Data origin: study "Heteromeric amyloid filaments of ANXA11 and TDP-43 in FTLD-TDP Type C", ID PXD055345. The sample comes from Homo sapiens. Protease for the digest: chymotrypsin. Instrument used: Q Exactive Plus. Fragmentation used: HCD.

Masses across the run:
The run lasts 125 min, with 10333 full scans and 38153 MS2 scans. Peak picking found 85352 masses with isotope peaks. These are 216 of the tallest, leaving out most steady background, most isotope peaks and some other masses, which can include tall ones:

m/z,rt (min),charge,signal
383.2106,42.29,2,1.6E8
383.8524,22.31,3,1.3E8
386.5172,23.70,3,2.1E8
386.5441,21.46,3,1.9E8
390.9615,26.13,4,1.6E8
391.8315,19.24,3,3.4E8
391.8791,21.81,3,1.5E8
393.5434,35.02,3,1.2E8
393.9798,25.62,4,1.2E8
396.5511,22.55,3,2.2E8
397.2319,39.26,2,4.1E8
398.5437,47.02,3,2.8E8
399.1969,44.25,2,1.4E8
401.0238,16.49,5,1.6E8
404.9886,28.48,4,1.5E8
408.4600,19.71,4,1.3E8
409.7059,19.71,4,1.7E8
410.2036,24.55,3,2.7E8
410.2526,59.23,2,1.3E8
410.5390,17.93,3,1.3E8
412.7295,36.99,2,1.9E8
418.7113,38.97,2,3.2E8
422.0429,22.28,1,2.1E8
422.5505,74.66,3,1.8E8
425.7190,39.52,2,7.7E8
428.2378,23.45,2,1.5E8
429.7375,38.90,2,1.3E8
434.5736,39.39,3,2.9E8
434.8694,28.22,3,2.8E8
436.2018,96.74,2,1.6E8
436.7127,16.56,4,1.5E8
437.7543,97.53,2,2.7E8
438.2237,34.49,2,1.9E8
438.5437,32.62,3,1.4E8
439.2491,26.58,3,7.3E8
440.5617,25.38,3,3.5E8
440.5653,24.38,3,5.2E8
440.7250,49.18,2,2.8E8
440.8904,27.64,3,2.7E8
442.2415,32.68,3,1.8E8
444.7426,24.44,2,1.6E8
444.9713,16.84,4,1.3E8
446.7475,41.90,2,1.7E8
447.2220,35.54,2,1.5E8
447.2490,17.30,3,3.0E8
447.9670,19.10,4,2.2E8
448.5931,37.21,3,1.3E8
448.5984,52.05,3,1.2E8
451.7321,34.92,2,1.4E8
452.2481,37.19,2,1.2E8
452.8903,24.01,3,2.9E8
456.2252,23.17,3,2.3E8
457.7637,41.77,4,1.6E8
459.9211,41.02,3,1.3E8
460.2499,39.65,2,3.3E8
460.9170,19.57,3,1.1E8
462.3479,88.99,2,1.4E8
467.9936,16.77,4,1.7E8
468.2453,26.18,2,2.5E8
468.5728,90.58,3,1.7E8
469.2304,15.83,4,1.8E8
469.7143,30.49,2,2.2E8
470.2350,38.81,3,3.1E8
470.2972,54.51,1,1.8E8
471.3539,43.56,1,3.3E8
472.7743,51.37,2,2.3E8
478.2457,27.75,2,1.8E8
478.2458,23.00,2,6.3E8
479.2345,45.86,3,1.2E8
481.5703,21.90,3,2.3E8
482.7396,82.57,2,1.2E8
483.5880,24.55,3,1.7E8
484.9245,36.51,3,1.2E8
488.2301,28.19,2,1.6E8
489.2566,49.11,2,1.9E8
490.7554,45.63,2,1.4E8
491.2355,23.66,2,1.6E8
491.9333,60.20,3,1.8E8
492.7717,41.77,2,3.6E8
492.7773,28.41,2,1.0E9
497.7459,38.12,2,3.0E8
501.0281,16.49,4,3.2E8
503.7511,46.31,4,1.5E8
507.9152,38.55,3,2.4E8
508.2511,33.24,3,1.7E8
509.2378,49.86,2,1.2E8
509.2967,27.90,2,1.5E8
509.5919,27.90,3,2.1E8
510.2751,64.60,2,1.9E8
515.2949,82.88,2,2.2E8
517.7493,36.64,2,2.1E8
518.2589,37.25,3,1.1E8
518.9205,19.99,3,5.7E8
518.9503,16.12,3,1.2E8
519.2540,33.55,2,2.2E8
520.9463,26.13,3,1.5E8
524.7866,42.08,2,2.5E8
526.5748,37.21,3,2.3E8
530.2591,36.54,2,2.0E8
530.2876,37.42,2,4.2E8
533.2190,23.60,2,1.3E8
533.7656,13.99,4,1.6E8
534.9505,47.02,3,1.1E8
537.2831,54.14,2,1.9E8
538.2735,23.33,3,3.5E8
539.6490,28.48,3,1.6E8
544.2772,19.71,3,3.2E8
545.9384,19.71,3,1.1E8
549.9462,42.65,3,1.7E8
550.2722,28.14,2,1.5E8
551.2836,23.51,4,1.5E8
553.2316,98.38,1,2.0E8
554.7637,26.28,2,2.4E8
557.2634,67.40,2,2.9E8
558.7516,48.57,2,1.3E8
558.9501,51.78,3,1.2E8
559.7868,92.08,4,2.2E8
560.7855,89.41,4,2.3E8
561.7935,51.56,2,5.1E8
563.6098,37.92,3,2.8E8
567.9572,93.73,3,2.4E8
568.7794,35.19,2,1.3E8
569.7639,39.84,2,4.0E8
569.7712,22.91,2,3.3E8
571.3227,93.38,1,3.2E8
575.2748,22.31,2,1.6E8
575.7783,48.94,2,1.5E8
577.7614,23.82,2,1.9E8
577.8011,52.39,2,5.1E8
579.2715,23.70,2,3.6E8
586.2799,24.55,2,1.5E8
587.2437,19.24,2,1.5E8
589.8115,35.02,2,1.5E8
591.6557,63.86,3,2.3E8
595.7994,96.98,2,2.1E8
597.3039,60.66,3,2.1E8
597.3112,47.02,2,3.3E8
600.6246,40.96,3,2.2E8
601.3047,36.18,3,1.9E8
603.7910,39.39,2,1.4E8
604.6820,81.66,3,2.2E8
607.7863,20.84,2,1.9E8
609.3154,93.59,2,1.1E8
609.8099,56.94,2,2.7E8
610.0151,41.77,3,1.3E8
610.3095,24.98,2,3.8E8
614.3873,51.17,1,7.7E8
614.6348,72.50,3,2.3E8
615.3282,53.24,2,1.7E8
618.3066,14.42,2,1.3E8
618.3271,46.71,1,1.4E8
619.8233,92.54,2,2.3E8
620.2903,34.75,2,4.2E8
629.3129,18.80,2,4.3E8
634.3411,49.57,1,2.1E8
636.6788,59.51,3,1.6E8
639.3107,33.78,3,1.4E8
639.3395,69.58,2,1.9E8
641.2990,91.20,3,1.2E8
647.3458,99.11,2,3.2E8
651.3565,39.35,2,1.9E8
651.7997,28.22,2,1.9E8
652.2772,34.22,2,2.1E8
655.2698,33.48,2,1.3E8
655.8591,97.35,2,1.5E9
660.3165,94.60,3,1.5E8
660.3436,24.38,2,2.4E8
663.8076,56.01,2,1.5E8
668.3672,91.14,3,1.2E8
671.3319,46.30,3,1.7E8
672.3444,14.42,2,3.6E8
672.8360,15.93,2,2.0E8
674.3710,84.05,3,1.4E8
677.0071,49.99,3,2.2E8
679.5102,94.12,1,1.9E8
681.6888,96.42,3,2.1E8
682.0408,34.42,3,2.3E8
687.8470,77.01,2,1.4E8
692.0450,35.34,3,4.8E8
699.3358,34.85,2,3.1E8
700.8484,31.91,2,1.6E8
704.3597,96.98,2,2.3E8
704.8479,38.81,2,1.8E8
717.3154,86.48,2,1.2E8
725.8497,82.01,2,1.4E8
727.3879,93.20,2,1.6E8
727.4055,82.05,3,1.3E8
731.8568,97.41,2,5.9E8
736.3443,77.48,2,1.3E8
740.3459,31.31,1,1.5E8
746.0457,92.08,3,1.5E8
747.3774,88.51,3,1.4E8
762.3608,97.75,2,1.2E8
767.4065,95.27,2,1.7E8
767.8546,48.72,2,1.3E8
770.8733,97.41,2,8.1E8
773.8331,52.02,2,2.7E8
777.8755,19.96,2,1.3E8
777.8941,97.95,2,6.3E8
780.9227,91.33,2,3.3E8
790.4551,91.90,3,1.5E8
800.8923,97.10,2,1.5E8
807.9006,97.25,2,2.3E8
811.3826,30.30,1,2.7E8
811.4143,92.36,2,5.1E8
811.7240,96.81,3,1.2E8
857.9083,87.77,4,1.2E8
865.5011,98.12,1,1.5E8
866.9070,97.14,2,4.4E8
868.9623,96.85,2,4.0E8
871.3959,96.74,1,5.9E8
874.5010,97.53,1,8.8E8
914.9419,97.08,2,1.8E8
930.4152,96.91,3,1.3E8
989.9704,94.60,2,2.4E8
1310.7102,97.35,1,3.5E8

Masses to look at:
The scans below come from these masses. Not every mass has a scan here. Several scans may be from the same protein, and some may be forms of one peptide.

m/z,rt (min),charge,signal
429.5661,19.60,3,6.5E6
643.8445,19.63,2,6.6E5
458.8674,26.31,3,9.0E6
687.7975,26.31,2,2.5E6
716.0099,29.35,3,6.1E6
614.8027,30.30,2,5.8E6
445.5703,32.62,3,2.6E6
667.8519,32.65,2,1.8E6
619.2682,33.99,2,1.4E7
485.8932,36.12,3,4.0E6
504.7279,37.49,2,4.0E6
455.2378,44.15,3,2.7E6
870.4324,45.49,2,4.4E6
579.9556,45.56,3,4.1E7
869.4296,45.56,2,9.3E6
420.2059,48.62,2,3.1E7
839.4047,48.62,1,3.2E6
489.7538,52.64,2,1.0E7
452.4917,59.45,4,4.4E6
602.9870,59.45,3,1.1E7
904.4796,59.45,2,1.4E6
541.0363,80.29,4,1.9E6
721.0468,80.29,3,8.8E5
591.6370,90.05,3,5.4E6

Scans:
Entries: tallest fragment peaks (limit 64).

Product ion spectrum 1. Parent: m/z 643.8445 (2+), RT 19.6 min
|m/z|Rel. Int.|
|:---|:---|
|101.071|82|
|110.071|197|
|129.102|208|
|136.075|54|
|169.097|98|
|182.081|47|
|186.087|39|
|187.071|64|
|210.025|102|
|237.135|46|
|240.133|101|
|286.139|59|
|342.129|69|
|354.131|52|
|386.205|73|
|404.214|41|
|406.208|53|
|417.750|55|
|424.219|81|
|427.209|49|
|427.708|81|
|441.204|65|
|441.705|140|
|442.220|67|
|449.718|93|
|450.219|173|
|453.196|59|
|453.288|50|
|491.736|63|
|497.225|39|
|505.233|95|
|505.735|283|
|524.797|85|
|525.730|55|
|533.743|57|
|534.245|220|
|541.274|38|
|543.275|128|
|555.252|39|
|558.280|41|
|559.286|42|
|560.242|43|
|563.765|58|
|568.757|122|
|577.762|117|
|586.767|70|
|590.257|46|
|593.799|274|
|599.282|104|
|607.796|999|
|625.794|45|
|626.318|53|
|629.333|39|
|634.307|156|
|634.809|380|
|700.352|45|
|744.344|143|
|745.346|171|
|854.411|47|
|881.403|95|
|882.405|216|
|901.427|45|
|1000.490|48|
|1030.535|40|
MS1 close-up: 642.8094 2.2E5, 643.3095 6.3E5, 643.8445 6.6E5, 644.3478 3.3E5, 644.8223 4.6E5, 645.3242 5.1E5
Assigned peaks:
182.08 y1
354.13 y3
453.20 y4
590.26 y5
1030.54 y9
417.75 b7++
524.80 b9++
240.13 b2-NH3
101.07 immonium Q
110.07 immonium H
136.08 immonium Y
Assignment: KQNKVVHVN(deam)GY
Confidence in the match: 80%
Source protein: Dihydrolipoyl dehydrogenase, mitochondrial (DLD, P09622), if the peptide is right

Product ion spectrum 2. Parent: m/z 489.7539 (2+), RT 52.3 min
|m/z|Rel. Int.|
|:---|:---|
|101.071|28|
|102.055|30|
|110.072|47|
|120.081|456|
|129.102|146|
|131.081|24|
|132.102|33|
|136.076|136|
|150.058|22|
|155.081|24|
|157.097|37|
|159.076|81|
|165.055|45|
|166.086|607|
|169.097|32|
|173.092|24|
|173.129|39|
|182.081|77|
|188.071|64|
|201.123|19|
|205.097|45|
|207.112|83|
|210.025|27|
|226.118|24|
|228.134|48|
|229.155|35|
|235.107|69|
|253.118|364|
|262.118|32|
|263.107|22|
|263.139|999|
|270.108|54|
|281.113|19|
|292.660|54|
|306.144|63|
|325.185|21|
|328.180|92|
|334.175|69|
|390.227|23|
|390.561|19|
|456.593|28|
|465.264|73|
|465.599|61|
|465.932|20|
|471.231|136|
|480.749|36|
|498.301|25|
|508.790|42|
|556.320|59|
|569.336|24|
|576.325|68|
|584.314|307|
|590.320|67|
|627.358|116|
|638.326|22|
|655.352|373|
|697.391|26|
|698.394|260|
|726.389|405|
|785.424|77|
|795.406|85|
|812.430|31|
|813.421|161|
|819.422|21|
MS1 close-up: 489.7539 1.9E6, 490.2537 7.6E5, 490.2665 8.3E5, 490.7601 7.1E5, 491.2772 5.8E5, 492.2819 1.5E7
Assigned peaks:
166.09 y1
253.12 y2
471.23 b4
584.31 b5
292.66 b5++
655.35 b6
328.18 b6++
726.39 b7
813.42 b8
235.11 y2-H2O
306.14 y3-H2O
638.33 b6-NH3
795.41 b8-H2O
556.32 a5
627.36 a6
698.39 a7
785.42 a8
480.75 prec-H2O++
131.08 int AS-CO
159.08 int AS
228.13 int NL
102.06 immonium E
120.08 immonium F
Assignment: REANLAASF
Confidence in the match: 90%
Source protein: Dihydrolipoyl dehydrogenase, mitochondrial (DLD, P09622)

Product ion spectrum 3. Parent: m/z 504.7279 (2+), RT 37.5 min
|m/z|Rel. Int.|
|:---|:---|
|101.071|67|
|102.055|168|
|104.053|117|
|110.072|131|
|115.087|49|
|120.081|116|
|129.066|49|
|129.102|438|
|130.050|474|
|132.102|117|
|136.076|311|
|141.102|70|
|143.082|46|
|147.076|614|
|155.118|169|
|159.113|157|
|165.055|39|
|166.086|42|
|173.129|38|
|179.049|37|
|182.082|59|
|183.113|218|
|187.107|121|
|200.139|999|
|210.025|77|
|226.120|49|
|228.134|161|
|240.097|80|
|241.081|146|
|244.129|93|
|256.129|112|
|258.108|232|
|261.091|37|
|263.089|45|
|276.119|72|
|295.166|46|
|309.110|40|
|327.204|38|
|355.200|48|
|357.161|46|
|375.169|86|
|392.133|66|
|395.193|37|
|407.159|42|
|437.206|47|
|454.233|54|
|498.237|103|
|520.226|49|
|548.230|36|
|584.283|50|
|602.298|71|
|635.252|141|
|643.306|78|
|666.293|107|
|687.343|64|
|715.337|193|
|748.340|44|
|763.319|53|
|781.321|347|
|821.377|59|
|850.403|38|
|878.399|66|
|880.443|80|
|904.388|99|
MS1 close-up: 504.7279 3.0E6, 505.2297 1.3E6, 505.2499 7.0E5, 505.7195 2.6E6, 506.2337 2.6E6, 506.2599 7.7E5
Assigned peaks:
147.08 y1
276.12 y2
407.16 y3
666.29 y5
781.32 y6
228.13 b2
602.30 b5
129.07 y1-H2O
130.05 y1-NH3
258.11 y2-H2O
454.23 b4-NH3
584.28 b5-H2O
200.14 a2
244.13 int DK
261.09 int ME
263.09 int MM
375.17 int DKM
392.13 int MME
520.23 int KMME
101.07 immonium Q
102.06 immonium E
104.05 immonium M
Assignment: NLDKMMEQ
Confidence in the match: 99%
Source protein: Dihydrolipoyl dehydrogenase, mitochondrial (DLD, P09622)

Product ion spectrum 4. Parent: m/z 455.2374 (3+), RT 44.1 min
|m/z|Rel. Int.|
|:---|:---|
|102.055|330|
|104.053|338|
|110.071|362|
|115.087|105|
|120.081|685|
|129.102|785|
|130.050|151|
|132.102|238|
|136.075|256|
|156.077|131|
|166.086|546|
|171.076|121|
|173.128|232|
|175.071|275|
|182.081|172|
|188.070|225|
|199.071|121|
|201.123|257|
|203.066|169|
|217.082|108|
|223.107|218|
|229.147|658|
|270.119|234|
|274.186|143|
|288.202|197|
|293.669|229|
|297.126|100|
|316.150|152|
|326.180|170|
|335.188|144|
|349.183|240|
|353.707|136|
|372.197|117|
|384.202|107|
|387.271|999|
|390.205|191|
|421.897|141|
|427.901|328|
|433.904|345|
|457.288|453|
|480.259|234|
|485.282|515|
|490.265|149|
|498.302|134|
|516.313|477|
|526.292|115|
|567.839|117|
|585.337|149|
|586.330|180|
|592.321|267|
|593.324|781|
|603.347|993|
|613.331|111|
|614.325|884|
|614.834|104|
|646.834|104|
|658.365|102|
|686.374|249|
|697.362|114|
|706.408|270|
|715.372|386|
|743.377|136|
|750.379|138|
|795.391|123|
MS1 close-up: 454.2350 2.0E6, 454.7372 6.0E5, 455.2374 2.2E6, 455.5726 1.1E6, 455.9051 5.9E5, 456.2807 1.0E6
Assigned peaks:
132.10 y1
288.20 y2
387.27 y3
516.31 y4
603.35 y5
750.38 y6
646.83 y11++
372.20 b4
485.28 b5
614.33 b6
498.30 y4-H2O
585.34 y5-H2O
614.83 y11-CH4SO++
697.36 b7-CH4SO
457.29 a5
586.33 a6
433.90 prec-CH4SO+++
316.15 int SEV
102.06 immonium E
104.05 immonium M
Assignment: ASRGIEM(ox)SEVRL
Confidence in the match: 99%
Source protein: Dihydrolipoyl dehydrogenase, mitochondrial (DLD, P09622)

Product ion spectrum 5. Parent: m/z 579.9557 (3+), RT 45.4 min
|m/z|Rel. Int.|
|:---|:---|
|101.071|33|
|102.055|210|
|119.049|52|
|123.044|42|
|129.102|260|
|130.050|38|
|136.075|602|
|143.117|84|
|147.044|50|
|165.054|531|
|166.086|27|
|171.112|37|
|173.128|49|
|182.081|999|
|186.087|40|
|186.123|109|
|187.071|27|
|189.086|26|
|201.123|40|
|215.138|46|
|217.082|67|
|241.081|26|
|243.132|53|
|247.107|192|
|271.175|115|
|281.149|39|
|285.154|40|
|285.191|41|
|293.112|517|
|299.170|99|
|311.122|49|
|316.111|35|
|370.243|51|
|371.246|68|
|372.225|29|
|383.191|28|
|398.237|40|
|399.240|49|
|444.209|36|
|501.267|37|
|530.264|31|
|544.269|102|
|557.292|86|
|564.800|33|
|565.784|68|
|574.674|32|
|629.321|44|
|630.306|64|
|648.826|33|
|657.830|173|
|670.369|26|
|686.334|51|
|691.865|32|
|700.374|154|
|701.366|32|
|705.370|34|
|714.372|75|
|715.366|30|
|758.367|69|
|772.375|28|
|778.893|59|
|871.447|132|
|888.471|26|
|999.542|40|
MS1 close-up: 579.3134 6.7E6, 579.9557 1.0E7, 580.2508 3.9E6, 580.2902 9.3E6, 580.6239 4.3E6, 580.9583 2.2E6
Assigned peaks:
182.08 y1
311.12 y2
285.19 b3
372.23 b4
501.27 b5
630.31 b6
758.37 b7
871.45 b8
999.54 b9
564.80 b10++
629.32 b11++
657.83 b12++
714.37 b13++
778.89 b14++
293.11 y2-H2O
648.83 b12-H2O++
705.37 b13-H2O++
129.10 a2
143.12 int GI-CO
171.11 int GI
186.12 int GK
187.07 int EG
189.09 int SE-CO
215.14 int IE-CO
217.08 int SE
243.13 int IE
316.11 int EEG
370.24 int QLK
444.21 int KEEG
101.07 immonium Q
102.06 immonium E
136.08 immonium Y
Assignment: VGKSEEQLKEEGIEY
Confidence in the match: 99%
Source protein: Dihydrolipoyl dehydrogenase, mitochondrial (DLD, P09622)

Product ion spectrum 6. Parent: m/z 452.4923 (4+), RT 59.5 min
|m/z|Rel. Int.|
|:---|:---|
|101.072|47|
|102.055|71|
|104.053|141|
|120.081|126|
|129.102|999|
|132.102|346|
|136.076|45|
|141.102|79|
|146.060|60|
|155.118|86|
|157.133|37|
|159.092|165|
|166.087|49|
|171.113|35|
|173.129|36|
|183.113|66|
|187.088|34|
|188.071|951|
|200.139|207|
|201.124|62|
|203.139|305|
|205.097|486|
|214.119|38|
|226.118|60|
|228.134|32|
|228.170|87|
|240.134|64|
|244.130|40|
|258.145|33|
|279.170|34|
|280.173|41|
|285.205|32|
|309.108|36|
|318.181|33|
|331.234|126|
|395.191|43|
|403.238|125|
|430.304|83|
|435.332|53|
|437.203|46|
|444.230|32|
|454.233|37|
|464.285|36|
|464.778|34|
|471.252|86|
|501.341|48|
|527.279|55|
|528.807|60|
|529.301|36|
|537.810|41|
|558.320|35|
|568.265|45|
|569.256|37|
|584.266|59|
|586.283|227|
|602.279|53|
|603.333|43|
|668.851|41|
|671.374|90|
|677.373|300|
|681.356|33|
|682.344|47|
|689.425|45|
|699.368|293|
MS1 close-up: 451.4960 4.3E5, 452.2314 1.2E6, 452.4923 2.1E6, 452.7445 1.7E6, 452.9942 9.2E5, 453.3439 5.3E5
Assigned peaks:
132.10 y1
203.14 y2
331.23 y3
430.30 y4
501.34 y5
689.43 y7
537.81 y10++
603.33 y11++
668.85 y12++
527.28 y14+++
228.13 b2
471.25 b4
464.29 y9-H2O++
464.78 y9-NH3++
528.81 y10-H2O++
529.30 y10-NH3++
454.23 b4-NH3
200.14 a2
101.07 immonium Q
102.06 immonium E
104.05 immonium M
Assignment: NLDKMMEQKSTAVKAL
Confidence in the match: 99%
Source protein: Dihydrolipoyl dehydrogenase, mitochondrial (DLD, P09622)

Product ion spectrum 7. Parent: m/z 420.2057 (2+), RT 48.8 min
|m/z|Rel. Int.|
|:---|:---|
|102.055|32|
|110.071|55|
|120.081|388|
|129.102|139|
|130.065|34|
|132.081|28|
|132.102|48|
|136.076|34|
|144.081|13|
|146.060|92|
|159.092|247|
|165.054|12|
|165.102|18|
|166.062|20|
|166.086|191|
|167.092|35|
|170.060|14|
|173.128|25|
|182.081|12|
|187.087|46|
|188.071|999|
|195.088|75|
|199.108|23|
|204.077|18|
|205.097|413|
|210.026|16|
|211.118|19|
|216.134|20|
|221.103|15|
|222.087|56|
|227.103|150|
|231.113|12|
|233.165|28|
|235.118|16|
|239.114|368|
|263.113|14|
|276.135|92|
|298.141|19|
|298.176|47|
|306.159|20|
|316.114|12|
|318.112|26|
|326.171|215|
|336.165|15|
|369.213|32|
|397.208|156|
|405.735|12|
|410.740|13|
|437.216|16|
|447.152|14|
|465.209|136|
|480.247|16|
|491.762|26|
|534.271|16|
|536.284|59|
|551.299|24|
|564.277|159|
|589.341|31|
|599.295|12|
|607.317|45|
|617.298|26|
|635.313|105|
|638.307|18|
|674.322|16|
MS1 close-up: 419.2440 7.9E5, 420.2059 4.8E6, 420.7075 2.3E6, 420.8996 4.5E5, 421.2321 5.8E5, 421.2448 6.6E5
Assigned peaks:
205.10 y1
276.14 y2
239.11 b2
336.17 b3
465.21 b4
564.28 b5
635.31 b6
187.09 y1-H2O
221.10 b2-H2O
617.30 b6-H2O
211.12 a2
437.22 a4
536.28 a5
607.32 a6
326.17 int PEV
397.21 int PEVA
102.06 immonium E
110.07 immonium H
159.09 immonium W
Assignment: THPEVAW
Confidence in the match: 99%
Source protein: Dihydrolipoyl dehydrogenase, mitochondrial (DLD, P09622)

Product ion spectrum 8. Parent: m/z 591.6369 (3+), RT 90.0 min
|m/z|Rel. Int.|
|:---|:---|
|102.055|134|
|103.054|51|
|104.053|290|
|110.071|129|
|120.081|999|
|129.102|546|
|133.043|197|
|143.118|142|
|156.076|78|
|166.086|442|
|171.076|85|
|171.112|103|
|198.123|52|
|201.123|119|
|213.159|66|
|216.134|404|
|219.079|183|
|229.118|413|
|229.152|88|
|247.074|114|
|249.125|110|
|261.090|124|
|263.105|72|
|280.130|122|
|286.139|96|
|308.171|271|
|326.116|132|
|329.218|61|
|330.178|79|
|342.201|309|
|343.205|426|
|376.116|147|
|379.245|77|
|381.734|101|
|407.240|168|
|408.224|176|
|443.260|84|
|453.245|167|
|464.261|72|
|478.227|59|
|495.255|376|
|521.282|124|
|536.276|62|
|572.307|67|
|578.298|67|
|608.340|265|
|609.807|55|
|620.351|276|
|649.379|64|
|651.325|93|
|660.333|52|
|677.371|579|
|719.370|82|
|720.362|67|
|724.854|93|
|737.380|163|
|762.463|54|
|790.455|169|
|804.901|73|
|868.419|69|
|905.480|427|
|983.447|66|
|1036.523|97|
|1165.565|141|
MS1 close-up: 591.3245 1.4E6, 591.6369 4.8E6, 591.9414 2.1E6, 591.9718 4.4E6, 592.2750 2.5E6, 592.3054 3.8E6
Assigned peaks:
166.09 y1
280.13 y2
408.22 y3
495.26 y4
608.34 y5
737.38 y6
868.42 y7
983.45 y8
171.11 b2
308.17 b3
407.24 b4
464.26 b5
521.28 b6
620.35 b7
677.37 b8
790.46 b9
905.48 b10
453.25 b10++
1036.52 b11
1165.57 b12
263.11 y2-NH3
478.23 y4-NH3
719.37 y6-H2O
724.85 y14-NH3++
143.12 a2
379.25 a4
649.38 a8
762.46 a9
198.12 int SK-H2O
201.12 int IS
216.13 int SK
219.08 int DM-CO
229.12 int ID
247.07 int DM
261.09 int ME
286.14 int GID
329.22 int ISK
330.18 int SKN
376.12 int DME
443.26 int ISKN
102.06 immonium E
104.05 immonium M
110.07 immonium H
120.08 immonium F
Assignment: LGHVGGVGIDMEISKNF
Confidence in the match: 99%
Source protein: Dihydrolipoyl dehydrogenase, mitochondrial (DLD, P09622)

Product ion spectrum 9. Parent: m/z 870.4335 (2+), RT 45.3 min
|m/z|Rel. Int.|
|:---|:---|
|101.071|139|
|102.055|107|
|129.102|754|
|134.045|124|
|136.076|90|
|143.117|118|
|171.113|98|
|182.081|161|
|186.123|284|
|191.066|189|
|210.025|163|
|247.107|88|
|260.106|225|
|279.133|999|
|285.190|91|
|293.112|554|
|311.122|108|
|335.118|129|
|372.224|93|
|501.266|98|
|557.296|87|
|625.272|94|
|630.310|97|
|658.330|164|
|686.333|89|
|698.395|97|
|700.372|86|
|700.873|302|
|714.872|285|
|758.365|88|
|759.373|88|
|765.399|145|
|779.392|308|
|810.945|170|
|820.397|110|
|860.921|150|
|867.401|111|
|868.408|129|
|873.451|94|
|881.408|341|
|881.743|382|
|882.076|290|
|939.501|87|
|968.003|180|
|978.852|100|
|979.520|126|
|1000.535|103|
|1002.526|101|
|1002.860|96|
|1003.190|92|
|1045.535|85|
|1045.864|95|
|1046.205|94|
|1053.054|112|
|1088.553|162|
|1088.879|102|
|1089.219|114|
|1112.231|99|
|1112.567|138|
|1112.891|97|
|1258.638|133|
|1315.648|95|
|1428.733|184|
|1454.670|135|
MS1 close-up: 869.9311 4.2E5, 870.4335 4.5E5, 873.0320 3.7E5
Assigned peaks:
182.08 y1
311.12 y2
867.40 y7
1454.67 y12
820.40 y14++
285.19 b3
372.22 b4
501.27 b5
630.31 b6
1000.54 b9
1258.64 b11
1315.65 b12
658.33 b12++
1428.73 b13
714.87 b13++
779.39 b14++
293.11 y2-H2O
1112.57 b10-NH3
129.10 a2
860.92 prec-H2O++
102.06 immonium E
136.08 immonium Y
868.41 y7 isotope
Assignment: VGKSEEQ(deam)LKEEGIEY picked at isotope +1
Confidence in the match: 80%
Next best: VGKSEEQLKEEGIEY picked at isotope +2, 10%
A deamidated peptide is hard to tell from a heavier isotope of the unmodified one.
Source protein: Dihydrolipoyl dehydrogenase, mitochondrial (DLD, P09622)

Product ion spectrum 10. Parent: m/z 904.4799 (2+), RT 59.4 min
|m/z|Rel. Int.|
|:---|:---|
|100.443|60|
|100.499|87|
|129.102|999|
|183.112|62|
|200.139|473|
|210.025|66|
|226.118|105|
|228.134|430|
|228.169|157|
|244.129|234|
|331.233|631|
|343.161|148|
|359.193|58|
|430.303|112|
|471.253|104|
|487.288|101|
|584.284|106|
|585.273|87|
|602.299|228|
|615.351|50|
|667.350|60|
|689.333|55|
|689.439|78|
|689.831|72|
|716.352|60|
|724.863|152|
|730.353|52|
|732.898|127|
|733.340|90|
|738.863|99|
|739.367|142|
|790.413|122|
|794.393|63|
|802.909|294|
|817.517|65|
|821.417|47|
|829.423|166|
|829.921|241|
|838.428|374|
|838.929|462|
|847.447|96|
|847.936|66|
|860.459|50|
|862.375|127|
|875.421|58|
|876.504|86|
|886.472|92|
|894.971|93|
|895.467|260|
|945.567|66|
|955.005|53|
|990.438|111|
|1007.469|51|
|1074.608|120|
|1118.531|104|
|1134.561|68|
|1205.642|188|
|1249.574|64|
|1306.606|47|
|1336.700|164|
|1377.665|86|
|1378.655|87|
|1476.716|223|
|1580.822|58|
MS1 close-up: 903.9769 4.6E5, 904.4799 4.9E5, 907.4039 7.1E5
Assigned peaks:
331.23 y3
430.30 y4
817.52 y8
945.57 y9
1074.61 y10
1205.64 y11
1336.70 y12
732.90 y13++
790.41 y14++
228.13 b2
343.16 b3
471.25 b4
602.30 b5
733.34 b6
862.38 b7
990.44 b8
1118.53 b9
1306.61 b11
1377.67 b12
689.33 b12++
1476.72 b13
738.86 b13++
802.91 b14++
838.43 b15++
584.28 b5-H2O
585.27 b5-NH3
730.35 b13-NH3++
794.39 b14-NH3++
829.42 b15-H2O++
829.92 b15-NH3++
200.14 a2
894.97 prec-H2O++
895.47 prec-NH3++
228.17 int VK
244.13 int DK
359.19 int STAV
689.83 b12++ isotope
739.37 b13++ isotope
838.93 b15++ isotope
Assignment: NLDKMMEQKSTAVKAL picked at isotope +1
Confidence in the match: 99%
Source protein: Dihydrolipoyl dehydrogenase, mitochondrial (DLD, P09622)

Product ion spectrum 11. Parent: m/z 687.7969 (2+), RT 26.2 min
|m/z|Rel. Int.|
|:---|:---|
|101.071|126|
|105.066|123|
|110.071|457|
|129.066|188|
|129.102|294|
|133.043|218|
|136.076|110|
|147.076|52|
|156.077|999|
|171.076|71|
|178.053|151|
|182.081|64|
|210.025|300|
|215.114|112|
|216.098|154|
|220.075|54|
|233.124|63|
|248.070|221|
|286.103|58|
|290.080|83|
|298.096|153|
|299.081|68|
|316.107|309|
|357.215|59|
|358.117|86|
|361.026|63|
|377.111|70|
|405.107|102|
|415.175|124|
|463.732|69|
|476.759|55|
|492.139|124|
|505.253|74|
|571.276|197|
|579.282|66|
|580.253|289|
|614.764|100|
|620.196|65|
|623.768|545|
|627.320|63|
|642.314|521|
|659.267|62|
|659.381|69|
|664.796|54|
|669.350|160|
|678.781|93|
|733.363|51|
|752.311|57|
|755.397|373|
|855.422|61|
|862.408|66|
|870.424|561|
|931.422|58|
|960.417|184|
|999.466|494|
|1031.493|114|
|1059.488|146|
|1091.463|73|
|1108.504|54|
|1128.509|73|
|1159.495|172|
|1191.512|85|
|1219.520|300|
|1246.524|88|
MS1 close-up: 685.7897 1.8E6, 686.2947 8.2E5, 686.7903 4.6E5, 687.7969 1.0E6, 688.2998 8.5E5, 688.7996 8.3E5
Assigned peaks:
156.08 y1
316.11 y2
415.18 y3
571.28 y4
642.31 y5
755.40 y6
870.42 y7
999.47 y8
1159.50 y9
580.25 y9++
1246.52 y10
623.77 y10++
129.07 b2
216.10 b3
620.20 b6
960.42 b9
1059.49 b10
1219.52 b11
298.10 y2-H2O
614.76 y10-H2O++
358.12 b4-H2O
101.07 a2
1031.49 a10
220.08 int SC(cam)-CO
248.07 int SC(cam)
290.08 int C(cam)E
377.11 int SC(cam)E
405.11 int C(cam)ED
492.14 int SC(cam)ED
110.07 immonium H
133.04 immonium C(cam)
Assignment: GASC(cam)EDIARVC(cam)H
Confidence in the match: 99%
Source protein: Dihydrolipoyl dehydrogenase, mitochondrial (DLD, P09622)

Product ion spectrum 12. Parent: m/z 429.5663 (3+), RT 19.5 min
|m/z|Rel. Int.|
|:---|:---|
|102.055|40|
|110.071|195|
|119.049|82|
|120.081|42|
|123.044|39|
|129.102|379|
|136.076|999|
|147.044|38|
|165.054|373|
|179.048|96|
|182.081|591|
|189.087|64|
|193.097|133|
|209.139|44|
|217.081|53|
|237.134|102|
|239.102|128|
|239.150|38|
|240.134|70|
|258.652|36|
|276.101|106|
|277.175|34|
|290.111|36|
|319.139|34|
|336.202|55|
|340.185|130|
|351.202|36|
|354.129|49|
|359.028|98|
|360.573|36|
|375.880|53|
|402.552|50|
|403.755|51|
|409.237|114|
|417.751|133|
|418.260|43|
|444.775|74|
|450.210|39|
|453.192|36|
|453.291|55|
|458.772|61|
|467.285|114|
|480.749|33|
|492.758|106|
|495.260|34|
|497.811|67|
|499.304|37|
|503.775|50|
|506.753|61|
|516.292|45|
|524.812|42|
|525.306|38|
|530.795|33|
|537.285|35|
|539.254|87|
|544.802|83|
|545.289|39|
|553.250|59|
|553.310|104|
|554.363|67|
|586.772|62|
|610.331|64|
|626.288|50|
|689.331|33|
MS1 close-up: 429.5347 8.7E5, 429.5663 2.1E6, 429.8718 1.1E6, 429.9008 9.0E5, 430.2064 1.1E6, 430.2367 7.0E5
Assigned peaks:
182.08 y1
239.10 y2
354.13 y3
453.19 y4
689.33 y6
499.30 b4
417.75 b7++
467.29 b8++
553.31 b10++
239.15 b2-H2O
240.13 b2-NH3
120.08 b2-H2O++
409.24 b7-NH3++
458.77 b8-NH3++
544.80 b10-NH3++
209.14 int VH-CO
237.13 int VH
336.20 int VVH
110.07 immonium H
136.08 immonium Y
Assignment: KQNKVVHVN(deam)GY
Confidence in the match: 99%
Source protein: Dihydrolipoyl dehydrogenase, mitochondrial (DLD, P09622)

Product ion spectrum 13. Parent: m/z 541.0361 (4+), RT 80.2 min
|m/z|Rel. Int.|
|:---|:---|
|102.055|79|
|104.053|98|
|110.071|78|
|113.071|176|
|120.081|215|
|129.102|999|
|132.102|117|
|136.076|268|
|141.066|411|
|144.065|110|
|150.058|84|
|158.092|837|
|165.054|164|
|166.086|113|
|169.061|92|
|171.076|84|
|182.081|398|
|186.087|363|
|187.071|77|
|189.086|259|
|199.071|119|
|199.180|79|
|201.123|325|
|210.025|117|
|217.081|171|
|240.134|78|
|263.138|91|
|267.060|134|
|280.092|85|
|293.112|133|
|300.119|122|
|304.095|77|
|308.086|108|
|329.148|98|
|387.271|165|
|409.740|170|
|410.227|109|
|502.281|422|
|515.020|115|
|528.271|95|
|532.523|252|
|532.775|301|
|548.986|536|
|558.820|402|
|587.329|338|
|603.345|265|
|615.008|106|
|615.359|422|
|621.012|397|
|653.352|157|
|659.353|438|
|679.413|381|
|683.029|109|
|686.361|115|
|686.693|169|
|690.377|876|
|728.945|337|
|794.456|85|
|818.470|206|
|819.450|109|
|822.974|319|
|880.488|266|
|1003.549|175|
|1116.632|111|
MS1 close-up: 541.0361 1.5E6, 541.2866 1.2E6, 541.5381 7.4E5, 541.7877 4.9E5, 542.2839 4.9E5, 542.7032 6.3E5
Assigned peaks:
132.10 y1
387.27 y3
603.35 y5
690.38 y6
818.47 y7
409.74 y7++
1003.55 y9
502.28 y9++
1116.63 y10
558.82 y10++
615.36 y11++
679.41 y12++
728.95 y13++
822.97 y15++
548.99 y15+++
880.49 y16++
587.33 y16+++
621.01 y17+++
659.35 y18+++
683.03 y19+++
186.09 b2
169.06 b2-NH3
158.09 a2
171.08 int ST-H2O
187.07 int AD
189.09 int ST
199.07 int DT-H2O
217.08 int DT
304.10 int DGM
104.05 immonium M
Assignment: NADTDGMVKILGQKSTDRVL
Confidence in the match: 99%
Source protein: Dihydrolipoyl dehydrogenase, mitochondrial (DLD, P09622)

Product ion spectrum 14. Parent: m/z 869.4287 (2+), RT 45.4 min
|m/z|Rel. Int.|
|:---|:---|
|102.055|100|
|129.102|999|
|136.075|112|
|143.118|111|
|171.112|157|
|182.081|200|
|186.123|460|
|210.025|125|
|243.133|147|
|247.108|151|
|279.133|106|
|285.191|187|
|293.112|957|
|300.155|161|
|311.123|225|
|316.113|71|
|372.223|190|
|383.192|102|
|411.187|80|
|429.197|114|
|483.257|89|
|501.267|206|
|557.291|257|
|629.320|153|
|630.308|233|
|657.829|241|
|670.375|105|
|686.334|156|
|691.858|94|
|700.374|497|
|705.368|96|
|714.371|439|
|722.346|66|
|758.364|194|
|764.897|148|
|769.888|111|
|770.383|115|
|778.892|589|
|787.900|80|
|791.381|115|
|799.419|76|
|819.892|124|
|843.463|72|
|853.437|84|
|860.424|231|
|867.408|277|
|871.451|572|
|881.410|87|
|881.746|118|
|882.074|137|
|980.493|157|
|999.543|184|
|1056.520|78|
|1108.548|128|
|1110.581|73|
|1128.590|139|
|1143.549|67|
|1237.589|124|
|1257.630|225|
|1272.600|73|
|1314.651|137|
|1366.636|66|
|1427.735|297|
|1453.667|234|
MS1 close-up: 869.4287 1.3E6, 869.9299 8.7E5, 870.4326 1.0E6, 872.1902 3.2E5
Same neutral mass as scan 5, in a different charge state and at about the same time. The peaks in common include that scan's b8, b9, b11++, b12++, b13++, b14++, y1 and y2.
Assigned peaks:
182.08 y1
311.12 y2
867.41 y7
980.49 y8
1108.55 y9
1237.59 y10
1366.64 y11
1453.67 y12
791.38 y13++
819.89 y14++
285.19 b3
372.22 b4
501.27 b5
630.31 b6
758.36 b7
871.45 b8
999.54 b9
1128.59 b10
1257.63 b11
629.32 b11++
1314.65 b12
657.83 b12++
1427.74 b13
714.37 b13++
778.89 b14++
293.11 y2-H2O
483.26 b5-H2O
853.44 b8-H2O
1110.58 b10-H2O
705.37 b13-H2O++
769.89 b14-H2O++
770.38 b14-NH3++
129.10 a2
860.42 prec-H2O++
143.12 int GI-CO
171.11 int GI
186.12 int GK
243.13 int IE
300.16 int EGI
316.11 int EEG
429.20 int EEGI
102.06 immonium E
136.08 immonium Y
Assignment: VGKSEEQLKEEGIEY
Confidence in the match: 99%
Source protein: Dihydrolipoyl dehydrogenase, mitochondrial (DLD, P09622)

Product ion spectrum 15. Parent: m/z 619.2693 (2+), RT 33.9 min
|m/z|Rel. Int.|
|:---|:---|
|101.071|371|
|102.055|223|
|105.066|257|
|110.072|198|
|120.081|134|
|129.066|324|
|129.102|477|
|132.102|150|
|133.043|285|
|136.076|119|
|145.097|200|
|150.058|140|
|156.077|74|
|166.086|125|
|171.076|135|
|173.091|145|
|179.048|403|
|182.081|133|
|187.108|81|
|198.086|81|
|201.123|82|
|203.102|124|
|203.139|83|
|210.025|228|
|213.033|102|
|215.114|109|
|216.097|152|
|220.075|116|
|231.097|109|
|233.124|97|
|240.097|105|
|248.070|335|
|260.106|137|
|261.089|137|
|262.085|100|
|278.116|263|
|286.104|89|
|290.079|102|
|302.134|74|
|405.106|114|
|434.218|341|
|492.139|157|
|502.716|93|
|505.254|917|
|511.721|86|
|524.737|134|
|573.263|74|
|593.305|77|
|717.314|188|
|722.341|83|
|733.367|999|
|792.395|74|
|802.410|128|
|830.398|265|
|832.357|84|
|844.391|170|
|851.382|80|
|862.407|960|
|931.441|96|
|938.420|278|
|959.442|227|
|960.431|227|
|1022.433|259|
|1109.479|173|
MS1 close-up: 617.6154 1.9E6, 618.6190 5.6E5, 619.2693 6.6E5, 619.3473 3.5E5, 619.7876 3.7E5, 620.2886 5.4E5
Relative to scan 11, the neutral mass is about 137.06 Da lighter. Shared peaks include scan 11's b2 and b3. Moved by the same mass: that scan's y2 to 179.05 (y1 here), y3 to 278.12 (y2 here), y4 to 434.22 (y3 here), y5 to 505.25 (y4 here), y7 to 733.37 (y6 here).
Assigned peaks:
179.05 y1
278.12 y2
434.22 y3
505.25 y4
733.37 y6
862.41 y7
1022.43 y8
511.72 y8++
1109.48 y9
129.07 b2
216.10 b3
260.11 y2-H2O
844.39 y7-H2O
502.72 y8-H2O++
198.09 b3-H2O
101.07 a2
220.08 int SC(cam)-CO
248.07 int SC(cam)
262.09 int C(cam)E-CO
290.08 int C(cam)E
405.11 int C(cam)ED
492.14 int SC(cam)ED
102.06 immonium E
133.04 immonium C(cam)
Assignment: GASC(cam)EDIARVC(cam)
Confidence in the match: 99%
Source protein: Dihydrolipoyl dehydrogenase, mitochondrial (DLD, P09622)

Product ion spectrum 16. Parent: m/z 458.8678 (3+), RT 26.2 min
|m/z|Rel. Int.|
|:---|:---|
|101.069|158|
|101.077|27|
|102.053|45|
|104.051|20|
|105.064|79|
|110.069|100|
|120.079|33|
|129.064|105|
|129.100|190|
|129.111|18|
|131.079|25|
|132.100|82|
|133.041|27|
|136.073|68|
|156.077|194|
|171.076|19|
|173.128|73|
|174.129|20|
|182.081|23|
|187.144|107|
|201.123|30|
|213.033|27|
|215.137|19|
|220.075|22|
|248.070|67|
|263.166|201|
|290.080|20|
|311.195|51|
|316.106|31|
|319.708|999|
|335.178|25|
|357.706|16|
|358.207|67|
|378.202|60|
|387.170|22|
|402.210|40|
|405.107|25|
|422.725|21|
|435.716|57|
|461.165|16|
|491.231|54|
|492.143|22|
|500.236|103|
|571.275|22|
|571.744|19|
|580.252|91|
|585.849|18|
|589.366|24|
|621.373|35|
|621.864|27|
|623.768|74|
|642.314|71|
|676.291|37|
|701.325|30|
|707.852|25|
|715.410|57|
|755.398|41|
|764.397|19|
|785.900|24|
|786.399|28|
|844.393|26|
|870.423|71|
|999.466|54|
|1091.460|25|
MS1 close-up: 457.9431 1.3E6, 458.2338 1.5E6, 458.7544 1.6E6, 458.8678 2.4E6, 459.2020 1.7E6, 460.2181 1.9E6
Same neutral mass as scan 11, at another charge and at about the same time. Shared peaks include scan 11's y2, y4, y5, y6, y7, y8, y9++ and y10++.
Assigned peaks:
156.08 y1
316.11 y2
571.28 y4
642.31 y5
755.40 y6
378.20 y6++
870.42 y7
435.72 y7++
999.47 y8
500.24 y8++
580.25 y9++
387.17 y9+++
623.77 y10++
129.06 b2
491.23 y8-H2O++
571.74 y9-NH3++
101.07 a2
405.11 int C(cam)ED
102.05 immonium E
110.07 immonium H
Assignment: GASC(cam)EDIARVC(cam)H
Confidence in the match: 99%
Source protein: Dihydrolipoyl dehydrogenase, mitochondrial (DLD, P09622)

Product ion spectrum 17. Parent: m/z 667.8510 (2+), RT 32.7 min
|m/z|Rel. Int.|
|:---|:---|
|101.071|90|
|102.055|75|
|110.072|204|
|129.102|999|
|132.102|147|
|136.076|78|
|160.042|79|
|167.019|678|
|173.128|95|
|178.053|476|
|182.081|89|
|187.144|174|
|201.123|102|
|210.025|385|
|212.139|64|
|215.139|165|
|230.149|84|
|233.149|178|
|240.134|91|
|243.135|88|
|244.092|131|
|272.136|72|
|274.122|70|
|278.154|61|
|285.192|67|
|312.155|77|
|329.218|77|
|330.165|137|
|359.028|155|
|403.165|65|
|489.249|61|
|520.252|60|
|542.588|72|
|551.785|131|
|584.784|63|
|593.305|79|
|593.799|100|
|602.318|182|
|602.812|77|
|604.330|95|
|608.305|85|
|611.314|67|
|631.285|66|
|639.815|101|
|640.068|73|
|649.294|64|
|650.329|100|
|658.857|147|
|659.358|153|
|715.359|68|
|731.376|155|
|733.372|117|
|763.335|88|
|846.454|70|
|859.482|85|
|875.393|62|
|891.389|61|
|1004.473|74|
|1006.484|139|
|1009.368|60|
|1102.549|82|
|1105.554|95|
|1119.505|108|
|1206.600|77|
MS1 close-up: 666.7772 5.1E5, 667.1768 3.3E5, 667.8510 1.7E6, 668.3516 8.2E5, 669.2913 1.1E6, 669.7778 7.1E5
Assigned peaks:
132.10 y1
233.15 y2
604.33 y5
733.37 y6
846.45 y7
1006.48 y8
1105.55 y9
1206.60 y10
230.15 b2
329.22 b3
489.25 b4
731.38 b6
1102.55 b9
551.79 b9++
215.14 y2-H2O
715.36 y6-H2O
212.14 b2-H2O
593.31 b10-H2O++
403.17 int C(cam)IE
102.06 immonium E
Assignment: KTVC(cam)IEKNETL
Confidence in the match: 99%
Source protein: Dihydrolipoyl dehydrogenase, mitochondrial (DLD, P09622)

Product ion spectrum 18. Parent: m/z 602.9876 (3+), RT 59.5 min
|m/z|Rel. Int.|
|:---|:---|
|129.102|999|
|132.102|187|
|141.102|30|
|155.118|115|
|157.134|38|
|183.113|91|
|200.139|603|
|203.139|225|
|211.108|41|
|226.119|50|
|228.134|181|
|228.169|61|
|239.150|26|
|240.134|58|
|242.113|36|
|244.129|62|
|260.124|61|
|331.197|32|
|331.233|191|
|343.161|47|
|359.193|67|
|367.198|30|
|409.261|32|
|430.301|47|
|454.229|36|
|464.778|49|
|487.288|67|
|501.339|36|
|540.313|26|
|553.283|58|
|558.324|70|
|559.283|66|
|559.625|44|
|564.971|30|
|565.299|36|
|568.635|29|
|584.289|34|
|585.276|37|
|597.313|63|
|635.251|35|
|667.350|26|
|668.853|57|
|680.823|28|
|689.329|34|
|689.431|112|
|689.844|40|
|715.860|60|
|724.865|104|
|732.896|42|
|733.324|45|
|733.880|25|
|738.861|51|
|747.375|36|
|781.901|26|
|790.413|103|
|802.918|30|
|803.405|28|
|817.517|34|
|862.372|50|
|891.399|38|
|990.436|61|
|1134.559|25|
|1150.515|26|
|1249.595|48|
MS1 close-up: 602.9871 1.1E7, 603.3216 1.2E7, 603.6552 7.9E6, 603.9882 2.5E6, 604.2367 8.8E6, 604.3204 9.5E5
The same neutral mass as scan 6, in a different charge state and at about the same time. The peaks in common include that scan's b2, y1, y2, y3, y4, y5 and y12++.
Assigned peaks:
132.10 y1
203.14 y2
331.23 y3
430.30 y4
501.34 y5
817.52 y8
409.26 y8++
668.85 y12++
732.90 y13++
790.41 y14++
564.97 y15+++
228.13 b2
343.16 b3
862.37 b7
990.44 b8
689.33 b12++
738.86 b13++
802.92 b14++
464.78 y9-NH3++
781.90 y14-NH3++
211.11 b2-NH3
454.23 b4-NH3
584.29 b5-H2O
585.28 b5-NH3
680.82 b12-NH3++
200.14 a2
597.31 prec-NH3+++
228.17 int VK
242.11 int STA-H2O
244.13 int DK
260.12 int STA
359.19 int STAV
Assignment: NLDKMMEQKSTAVKAL
Confidence in the match: 99%
Source protein: Dihydrolipoyl dehydrogenase, mitochondrial (DLD, P09622)

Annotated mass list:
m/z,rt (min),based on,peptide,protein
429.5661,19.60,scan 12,KQNKVVHVN(deam)GY,DLD
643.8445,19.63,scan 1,KQNKVVHVN(deam)GY (uncertain),"DLD, if the peptide is right"
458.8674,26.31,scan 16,GASC(cam)EDIARVC(cam)H,DLD
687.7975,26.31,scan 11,GASC(cam)EDIARVC(cam)H,DLD
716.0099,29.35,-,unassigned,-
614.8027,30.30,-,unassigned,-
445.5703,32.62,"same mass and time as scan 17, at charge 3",KTVC(cam)IEKNETL,DLD
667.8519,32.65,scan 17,KTVC(cam)IEKNETL,DLD
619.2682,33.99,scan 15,GASC(cam)EDIARVC(cam),DLD
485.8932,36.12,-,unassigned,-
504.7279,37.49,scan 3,NLDKMMEQ,DLD
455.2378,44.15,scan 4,ASRGIEM(ox)SEVRL,DLD
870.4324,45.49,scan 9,VGKSEEQ(deam)LKEEGIEY picked at isotope +1 (uncertain),DLD
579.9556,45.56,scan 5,VGKSEEQLKEEGIEY,DLD
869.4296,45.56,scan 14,VGKSEEQLKEEGIEY,DLD
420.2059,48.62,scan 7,THPEVAW,DLD
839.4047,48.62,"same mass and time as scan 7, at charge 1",THPEVAW,DLD
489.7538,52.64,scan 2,REANLAASF,DLD
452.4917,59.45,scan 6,NLDKMMEQKSTAVKAL,DLD
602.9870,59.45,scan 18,NLDKMMEQKSTAVKAL,DLD
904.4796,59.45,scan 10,NLDKMMEQKSTAVKAL picked at isotope +1,DLD
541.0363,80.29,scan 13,NADTDGMVKILGQKSTDRVL,DLD
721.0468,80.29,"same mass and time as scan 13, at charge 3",NADTDGMVKILGQKSTDRVL,DLD
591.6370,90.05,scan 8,LGHVGGVGIDMEISKNF,DLD

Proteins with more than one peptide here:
- Scans 2, 3, 4, 5, 6, 7, 8, 9, 10, 11, 12, 13, 14, 15, 16, 17 and 18: 12 peptides of Dihydrolipoyl dehydrogenase, mitochondrial (DLD, P09622). These scans cover residues 66-76, 107-134, 143-153, 245-261, 395-416, 432-451, 474-485 and 495-503 of its 509 residues. Scan 1 may belong here too.